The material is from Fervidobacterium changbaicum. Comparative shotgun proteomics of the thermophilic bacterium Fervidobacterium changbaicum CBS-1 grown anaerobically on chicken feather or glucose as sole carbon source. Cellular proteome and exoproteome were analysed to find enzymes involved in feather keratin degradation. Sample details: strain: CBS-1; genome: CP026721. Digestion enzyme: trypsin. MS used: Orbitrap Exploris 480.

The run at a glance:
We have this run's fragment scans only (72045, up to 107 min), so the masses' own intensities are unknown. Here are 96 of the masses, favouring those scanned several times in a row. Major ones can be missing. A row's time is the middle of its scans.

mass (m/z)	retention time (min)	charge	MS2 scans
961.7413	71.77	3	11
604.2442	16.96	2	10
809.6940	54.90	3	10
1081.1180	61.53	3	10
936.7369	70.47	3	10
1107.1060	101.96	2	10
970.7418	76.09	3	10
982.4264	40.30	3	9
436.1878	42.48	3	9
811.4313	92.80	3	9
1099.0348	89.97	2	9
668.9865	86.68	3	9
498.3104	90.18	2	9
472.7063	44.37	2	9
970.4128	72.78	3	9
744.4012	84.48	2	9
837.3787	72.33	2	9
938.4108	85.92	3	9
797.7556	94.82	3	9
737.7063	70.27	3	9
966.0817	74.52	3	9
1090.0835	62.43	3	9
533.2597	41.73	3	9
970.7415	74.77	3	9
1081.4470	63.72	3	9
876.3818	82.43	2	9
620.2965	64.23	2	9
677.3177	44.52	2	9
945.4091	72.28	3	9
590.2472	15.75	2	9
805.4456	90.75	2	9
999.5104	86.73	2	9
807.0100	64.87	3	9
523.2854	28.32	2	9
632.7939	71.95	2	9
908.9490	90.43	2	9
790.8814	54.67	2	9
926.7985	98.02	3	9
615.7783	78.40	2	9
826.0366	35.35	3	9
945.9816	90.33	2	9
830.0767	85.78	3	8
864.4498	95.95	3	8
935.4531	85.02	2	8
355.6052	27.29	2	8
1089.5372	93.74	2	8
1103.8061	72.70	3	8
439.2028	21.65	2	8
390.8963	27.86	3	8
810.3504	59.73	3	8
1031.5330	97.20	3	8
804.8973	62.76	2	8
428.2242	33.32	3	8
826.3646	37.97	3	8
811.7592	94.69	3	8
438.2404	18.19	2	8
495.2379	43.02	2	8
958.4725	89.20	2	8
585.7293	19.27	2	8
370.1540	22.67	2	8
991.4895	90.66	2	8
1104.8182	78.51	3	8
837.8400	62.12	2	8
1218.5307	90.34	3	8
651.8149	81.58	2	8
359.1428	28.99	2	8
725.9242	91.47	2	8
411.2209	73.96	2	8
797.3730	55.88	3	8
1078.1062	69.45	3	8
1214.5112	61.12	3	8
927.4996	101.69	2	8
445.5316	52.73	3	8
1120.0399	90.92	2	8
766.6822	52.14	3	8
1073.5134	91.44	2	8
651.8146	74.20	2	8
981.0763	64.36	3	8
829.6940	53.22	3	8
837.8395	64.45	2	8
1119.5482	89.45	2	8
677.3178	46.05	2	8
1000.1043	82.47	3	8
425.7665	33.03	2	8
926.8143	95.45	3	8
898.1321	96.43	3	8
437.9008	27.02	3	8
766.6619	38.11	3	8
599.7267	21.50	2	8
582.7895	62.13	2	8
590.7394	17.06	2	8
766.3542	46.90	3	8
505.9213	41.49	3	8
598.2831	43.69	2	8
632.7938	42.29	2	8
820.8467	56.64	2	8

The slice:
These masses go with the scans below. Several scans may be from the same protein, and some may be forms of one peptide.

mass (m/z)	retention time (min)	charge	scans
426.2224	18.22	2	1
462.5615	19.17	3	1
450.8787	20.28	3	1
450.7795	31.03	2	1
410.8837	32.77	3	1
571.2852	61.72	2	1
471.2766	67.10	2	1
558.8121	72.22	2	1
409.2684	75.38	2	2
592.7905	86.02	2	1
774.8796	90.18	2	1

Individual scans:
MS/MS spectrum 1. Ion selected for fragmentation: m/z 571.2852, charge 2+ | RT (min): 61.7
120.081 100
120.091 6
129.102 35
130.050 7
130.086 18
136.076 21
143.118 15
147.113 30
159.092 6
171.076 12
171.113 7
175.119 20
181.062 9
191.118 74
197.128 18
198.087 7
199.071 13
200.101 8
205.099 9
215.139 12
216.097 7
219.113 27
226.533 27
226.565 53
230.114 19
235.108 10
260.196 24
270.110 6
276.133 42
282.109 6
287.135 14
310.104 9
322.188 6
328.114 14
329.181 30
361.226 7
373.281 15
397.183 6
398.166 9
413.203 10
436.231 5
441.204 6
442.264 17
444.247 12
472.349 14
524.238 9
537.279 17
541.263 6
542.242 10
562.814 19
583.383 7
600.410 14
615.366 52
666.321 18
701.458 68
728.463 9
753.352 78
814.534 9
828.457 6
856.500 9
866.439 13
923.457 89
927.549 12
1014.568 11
Putative IDs:
#1 AFGLSETNFR (high, 99%)
Peak annotations:
* 175.119 = y1 +R
* 322.188 = y2 +F
* 436.231 = y3 +N
* 537.279 = y4 +T
* 666.321 = y5 +E
* 753.352 = y6 +S
* 866.439 = y7 +L
* 923.457 = y8 +G
* 219.113 = b2 +AF
* 276.133 = b3 +G
* 191.118 = a2
* 120.081 = imm F

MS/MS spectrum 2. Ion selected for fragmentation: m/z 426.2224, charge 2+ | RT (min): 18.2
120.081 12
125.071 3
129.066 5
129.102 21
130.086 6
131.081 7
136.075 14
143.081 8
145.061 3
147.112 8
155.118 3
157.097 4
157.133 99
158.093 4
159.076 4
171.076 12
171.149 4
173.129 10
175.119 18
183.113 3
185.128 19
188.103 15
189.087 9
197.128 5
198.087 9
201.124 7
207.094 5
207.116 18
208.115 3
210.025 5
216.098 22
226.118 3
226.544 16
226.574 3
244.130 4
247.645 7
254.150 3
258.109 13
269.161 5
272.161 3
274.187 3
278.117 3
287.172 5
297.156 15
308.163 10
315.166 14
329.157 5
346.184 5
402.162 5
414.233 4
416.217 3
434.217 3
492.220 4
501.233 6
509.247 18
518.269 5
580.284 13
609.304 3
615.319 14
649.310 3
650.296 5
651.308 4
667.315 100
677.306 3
Putative IDs:
#1 AISAYNGR (high, 99%)
Peak annotations:
* 175.119 = y1 +R
* 346.184 = y3 +NG
* 509.247 = y4 +Y
* 580.284 = y5 +A
* 667.315 = y6 +S
* 185.128 = b2 +AI
* 272.161 = b3 +S
* 158.093 = y1-NH3
* 329.157 = y3-NH3
* 492.220 = y4-NH3
* 649.310 = y6-H2O
* 254.150 = b3-H2O
* 157.133 = a2
* 131.081 = int SA-CO
* 159.076 = int SA
* 173.129 = int IS-CO
* 183.113 = int IS-H2O
* 201.124 = int IS
* 136.075 = imm Y

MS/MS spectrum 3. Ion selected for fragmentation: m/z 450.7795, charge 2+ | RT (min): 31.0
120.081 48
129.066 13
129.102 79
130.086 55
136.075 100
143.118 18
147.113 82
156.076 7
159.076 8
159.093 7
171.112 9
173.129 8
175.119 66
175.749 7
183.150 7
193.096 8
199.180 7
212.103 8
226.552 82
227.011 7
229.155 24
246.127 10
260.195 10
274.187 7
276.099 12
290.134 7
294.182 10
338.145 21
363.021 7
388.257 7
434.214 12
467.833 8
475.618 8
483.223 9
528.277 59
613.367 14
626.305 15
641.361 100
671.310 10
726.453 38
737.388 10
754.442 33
Putative IDs: no reliable match

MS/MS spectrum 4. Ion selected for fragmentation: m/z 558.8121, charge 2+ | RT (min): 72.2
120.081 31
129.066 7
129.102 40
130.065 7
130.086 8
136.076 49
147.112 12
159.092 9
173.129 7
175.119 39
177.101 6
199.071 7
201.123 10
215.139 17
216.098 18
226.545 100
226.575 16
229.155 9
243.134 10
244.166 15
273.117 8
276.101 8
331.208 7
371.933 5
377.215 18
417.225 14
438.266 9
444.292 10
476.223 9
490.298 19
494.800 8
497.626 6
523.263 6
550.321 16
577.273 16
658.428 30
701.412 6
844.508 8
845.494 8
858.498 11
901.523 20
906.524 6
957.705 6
Putative IDs:
#1 TNGWTLIGVR (fairly high, 95%)
Peak annotations:
* 175.119 = y1 +R
* 331.208 = y3 +GV
* 444.292 = y4 +I
* 658.428 = y6 +TL
* 844.508 = y7 +W
* 901.523 = y8 +G
* 216.098 = b2 +TN
* 273.117 = b3 +G
* 199.071 = b2-NH3
* 159.092 = imm W

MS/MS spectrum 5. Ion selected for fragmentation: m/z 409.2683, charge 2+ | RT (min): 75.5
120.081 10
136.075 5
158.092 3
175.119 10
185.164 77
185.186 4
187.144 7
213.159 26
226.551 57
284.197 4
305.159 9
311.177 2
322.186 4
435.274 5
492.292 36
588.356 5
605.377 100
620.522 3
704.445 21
Putative IDs:
#1 IVIGLFR (high, 99%)
Peak annotations:
* 175.119 = y1 +R
* 322.186 = y2 +F
* 435.274 = y3 +L
* 492.292 = y4 +G
* 605.377 = y5 +I
* 704.445 = y6 +V
* 213.159 = b2 +IV
* 158.092 = y1-NH3
* 305.159 = y2-NH3
* 185.164 = a2
* 284.197 = int IGL
* 120.081 = imm F

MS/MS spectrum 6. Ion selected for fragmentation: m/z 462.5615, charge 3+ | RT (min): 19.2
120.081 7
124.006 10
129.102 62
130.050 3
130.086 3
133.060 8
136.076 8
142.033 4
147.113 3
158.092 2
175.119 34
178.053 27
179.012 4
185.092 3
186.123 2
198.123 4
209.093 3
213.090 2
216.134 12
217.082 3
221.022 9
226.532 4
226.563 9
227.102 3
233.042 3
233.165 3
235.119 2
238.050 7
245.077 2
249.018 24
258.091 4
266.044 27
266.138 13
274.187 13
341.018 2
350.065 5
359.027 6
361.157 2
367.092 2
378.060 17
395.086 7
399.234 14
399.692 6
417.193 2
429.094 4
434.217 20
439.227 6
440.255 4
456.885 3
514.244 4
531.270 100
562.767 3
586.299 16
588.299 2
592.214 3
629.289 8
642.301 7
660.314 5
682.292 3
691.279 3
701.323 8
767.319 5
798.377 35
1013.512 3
Putative IDs:
#1 KDESKPDFYTR (high, 99%)
Peak annotations:
* 175.119 = y1 +R
* 439.227 = y3 +YT
* 586.299 = y4 +F
* 701.323 = y5 +D
* 798.377 = y6 +P
* 399.692 = y6^2
* 1013.512 = y8 +SK
* 629.289 = y10^2 +DE
* 588.299 = b5
* 158.092 = y1-NH3
* 562.767 = y9-H2O^2
* 227.102 = b2-NH3
* 216.134 = a2
* 456.885 = precursor-NH3^3
* 120.081 = imm F
* 136.076 = imm Y

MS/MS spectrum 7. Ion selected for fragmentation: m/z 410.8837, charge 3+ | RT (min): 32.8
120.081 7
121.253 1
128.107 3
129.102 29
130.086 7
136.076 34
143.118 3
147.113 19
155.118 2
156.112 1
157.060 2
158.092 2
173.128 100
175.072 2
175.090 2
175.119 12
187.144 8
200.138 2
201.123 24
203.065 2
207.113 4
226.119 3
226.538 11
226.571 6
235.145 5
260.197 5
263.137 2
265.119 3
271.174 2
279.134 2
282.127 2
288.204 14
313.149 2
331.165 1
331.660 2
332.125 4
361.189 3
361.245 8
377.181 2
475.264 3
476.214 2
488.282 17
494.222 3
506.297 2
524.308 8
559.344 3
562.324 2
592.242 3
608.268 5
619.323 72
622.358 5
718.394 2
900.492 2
Putative IDs:
#1 SDKYNVYTIK (high, 99%)
Peak annotations:
* 147.113 = y1 +K
* 260.197 = y2 +I
* 361.245 = y3 +T
* 524.308 = y4 +Y
* 900.492 = y7 +YNV
* 203.065 = b2 +SD
* 331.165 = b3 +K
* 494.222 = b4 +Y
* 608.268 = b5 +N
* 129.102 = y1-H2O
* 130.086 = y1-NH3
* 506.297 = y4-H2O
* 313.149 = b3-H2O
* 476.214 = b4-H2O
* 175.072 = a2
* 377.181 = int YNV
* 136.076 = imm Y

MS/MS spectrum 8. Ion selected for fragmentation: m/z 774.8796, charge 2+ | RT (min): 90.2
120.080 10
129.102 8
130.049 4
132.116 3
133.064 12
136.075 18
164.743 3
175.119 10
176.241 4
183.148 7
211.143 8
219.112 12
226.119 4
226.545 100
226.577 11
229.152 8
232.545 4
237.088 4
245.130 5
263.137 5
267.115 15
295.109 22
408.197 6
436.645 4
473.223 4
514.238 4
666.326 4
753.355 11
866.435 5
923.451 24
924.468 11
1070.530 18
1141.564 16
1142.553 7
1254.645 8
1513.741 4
Relative to scan 1, the neutral mass is about 407.19 Da heavier. Shared peaks include that scan's y1, y5, y6, y7 and y8.
Putative IDs:
#1 YMLAFGLSETNFR (high, 99%)
Peak annotations:
* 175.119 = y1 +R
* 666.326 = y5
* 753.355 = y6 +S
* 866.435 = y7 +L
* 923.451 = y8 +G
* 1070.530 = y9 +F
* 1141.564 = y10 +A
* 1254.645 = y11 +L
* 295.109 = b2 +YM
* 408.197 = b3 +L
* 267.115 = a2
* 219.112 = int AF
* 245.130 = int ML
* 120.080 = imm F
* 136.075 = imm Y

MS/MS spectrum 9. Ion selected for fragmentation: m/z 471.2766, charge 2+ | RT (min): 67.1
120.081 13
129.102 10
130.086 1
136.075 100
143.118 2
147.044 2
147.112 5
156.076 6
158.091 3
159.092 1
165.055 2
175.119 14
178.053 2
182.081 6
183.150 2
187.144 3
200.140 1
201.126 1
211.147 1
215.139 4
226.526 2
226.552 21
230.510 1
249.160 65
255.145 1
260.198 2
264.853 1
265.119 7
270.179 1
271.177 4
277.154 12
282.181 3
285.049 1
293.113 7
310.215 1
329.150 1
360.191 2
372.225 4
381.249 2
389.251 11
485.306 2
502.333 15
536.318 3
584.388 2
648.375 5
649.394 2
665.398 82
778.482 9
Putative IDs:
#1 YIYLTLR (high, 99%)
Peak annotations:
* 175.119 = y1 +R
* 389.251 = y3 +TL
* 502.333 = y4 +L
* 665.398 = y5 +Y
* 778.482 = y6 +I
* 277.154 = b2 +YI
* 158.091 = y1-NH3
* 271.177 = y2-NH3
* 372.225 = y3-NH3
* 485.306 = y4-NH3
* 648.375 = y5-NH3
* 249.160 = a2
* 187.144 = int LT-CO
* 215.139 = int LT
* 136.075 = imm Y

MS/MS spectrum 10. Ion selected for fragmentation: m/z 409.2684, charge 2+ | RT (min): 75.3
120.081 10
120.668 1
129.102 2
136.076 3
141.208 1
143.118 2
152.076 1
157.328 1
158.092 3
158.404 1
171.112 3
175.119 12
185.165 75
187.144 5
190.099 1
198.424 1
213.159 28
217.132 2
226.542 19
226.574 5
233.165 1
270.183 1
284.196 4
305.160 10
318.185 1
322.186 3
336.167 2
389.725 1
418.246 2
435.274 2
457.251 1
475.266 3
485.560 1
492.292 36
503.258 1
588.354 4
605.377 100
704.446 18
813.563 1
The same precursor as scan 5 and at about the same time. The peaks in common include that scan's b2, y1, y2, y3, y4, y5 and y6.
Putative IDs:
#1 IVIGLFR (high, 99%)
Peak annotations:
* 175.119 = y1 +R
* 322.186 = y2 +F
* 435.274 = y3 +L
* 492.292 = y4 +G
* 605.377 = y5 +I
* 704.446 = y6 +V
* 213.159 = b2 +IV
* 158.092 = y1-NH3
* 305.160 = y2-NH3
* 418.246 = y3-NH3
* 475.266 = y4-NH3
* 588.354 = y5-NH3
* 185.165 = a2
* 143.118 = int IG-CO
* 171.112 = int IG
* 270.183 = int VIG
* 284.196 = int IGL
* 120.081 = imm F

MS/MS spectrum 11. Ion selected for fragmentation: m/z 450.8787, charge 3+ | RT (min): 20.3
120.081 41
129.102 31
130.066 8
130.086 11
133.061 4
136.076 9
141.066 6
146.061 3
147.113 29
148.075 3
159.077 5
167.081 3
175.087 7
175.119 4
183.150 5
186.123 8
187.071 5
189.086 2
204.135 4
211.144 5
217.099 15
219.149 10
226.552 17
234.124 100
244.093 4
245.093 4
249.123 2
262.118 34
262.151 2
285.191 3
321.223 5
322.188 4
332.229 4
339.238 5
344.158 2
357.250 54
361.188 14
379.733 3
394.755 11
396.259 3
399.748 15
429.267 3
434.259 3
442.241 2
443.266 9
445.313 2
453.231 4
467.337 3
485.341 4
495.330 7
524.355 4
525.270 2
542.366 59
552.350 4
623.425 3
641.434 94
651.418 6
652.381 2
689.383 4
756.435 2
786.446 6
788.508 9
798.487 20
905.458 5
Putative IDs:
#1 ADQMSEDELKGK (fairly high, 90%)
Peak annotations:
* 147.113 = y1 +K
* 204.135 = y2 +G
* 332.229 = y3 +K
* 445.313 = y4 +L
* 689.383 = y6 +DE
* 905.458 = y8 +SE
* 453.231 = y8^2
* 187.071 = b2 +AD
* 129.102 = y1-H2O
* 130.086 = y1-NH3
* 186.123 = y2-H2O
* 159.077 = a2
Another precursor seems to contribute: NFVGKPIK, 2+, precursor 451.78. Ions: b2 262.118, y3 357.250, b3 361.188, y4 485.341, y5 542.366, y6 641.434, y7 788.508

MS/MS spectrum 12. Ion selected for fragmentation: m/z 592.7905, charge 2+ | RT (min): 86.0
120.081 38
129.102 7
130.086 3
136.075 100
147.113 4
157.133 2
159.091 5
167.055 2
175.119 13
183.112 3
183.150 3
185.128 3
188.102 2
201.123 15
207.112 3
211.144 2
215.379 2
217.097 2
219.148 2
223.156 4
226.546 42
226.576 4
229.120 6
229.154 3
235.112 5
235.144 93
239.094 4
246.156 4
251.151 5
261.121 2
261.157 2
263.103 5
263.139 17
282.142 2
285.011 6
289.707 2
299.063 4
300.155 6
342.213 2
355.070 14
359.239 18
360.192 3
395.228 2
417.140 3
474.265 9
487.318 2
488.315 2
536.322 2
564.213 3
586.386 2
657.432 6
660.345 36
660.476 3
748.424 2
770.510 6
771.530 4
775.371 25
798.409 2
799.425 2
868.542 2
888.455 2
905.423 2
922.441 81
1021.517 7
Putative IDs:
#1 YVFDWDLAR (high, 99%)
Peak annotations:
* 175.119 = y1 +R
* 246.156 = y2 +A
* 359.239 = y3 +L
* 474.265 = y4 +D
* 660.345 = y5 +W
* 775.371 = y6 +D
* 922.441 = y7 +F
* 1021.517 = y8 +V
* 263.139 = b2 +YV
* 342.213 = y3-NH3
* 905.423 = y7-NH3
* 235.144 = a2
* 157.133 = int LA-CO
* 185.128 = int LA
* 201.123 = int DL-CO
* 229.120 = int DL
* 263.103 = int FD
* 300.155 = int DLA
* 417.140 = int DWD
* 120.081 = imm F
* 136.075 = imm Y
* 159.091 = imm W

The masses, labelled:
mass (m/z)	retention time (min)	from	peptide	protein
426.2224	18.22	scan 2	AISAYNGR	Transglycosylase SLT domain-containing protein (A0ABX5QU52)
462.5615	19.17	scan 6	KDESKPDFYTR	2-oxoacid:ferredoxin oxidoreductase subunit beta (A0ABX5QQT6)
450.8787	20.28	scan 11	ADQMSEDELKGK	2-oxoacid:ferredoxin oxidoreductase subunit beta (A0ABX5QQT6)
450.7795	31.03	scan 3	unknown	-
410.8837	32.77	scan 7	SDKYNVYTIK	Transglycosylase SLT domain-containing protein (A0ABX5QU52)
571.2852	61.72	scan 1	AFGLSETNFR	Transglycosylase SLT domain-containing protein (A0ABX5QU52)
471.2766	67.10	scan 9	YIYLTLR	Transglycosylase SLT domain-containing protein (A0ABX5QU52)
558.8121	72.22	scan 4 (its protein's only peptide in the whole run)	TNGWTLIGVR	dxs (rests on one peptide)
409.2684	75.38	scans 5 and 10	IVIGLFR	2-oxoacid:ferredoxin oxidoreductase subunit beta (A0ABX5QQT6)
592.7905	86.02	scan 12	YVFDWDLAR	Transglycosylase SLT domain-containing protein (A0ABX5QU52)
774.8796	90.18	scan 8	YMLAFGLSETNFR	Transglycosylase SLT domain-containing protein (A0ABX5QU52)

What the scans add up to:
- Scans 1, 2, 7, 8, 9 and 12: 6 peptides of Transglycosylase SLT domain-containing protein (CBS1_01175, A0ABX5QU52). These scans cover residues 56-68 and 125-158 of its 183 residues.
- Scans 5, 6, 10 and 11: 3 peptides of 2-oxoacid:ferredoxin oxidoreductase subunit beta (CBS1_03135, A0ABX5QQT6). These scans cover residues 233-262 of its 274 residues.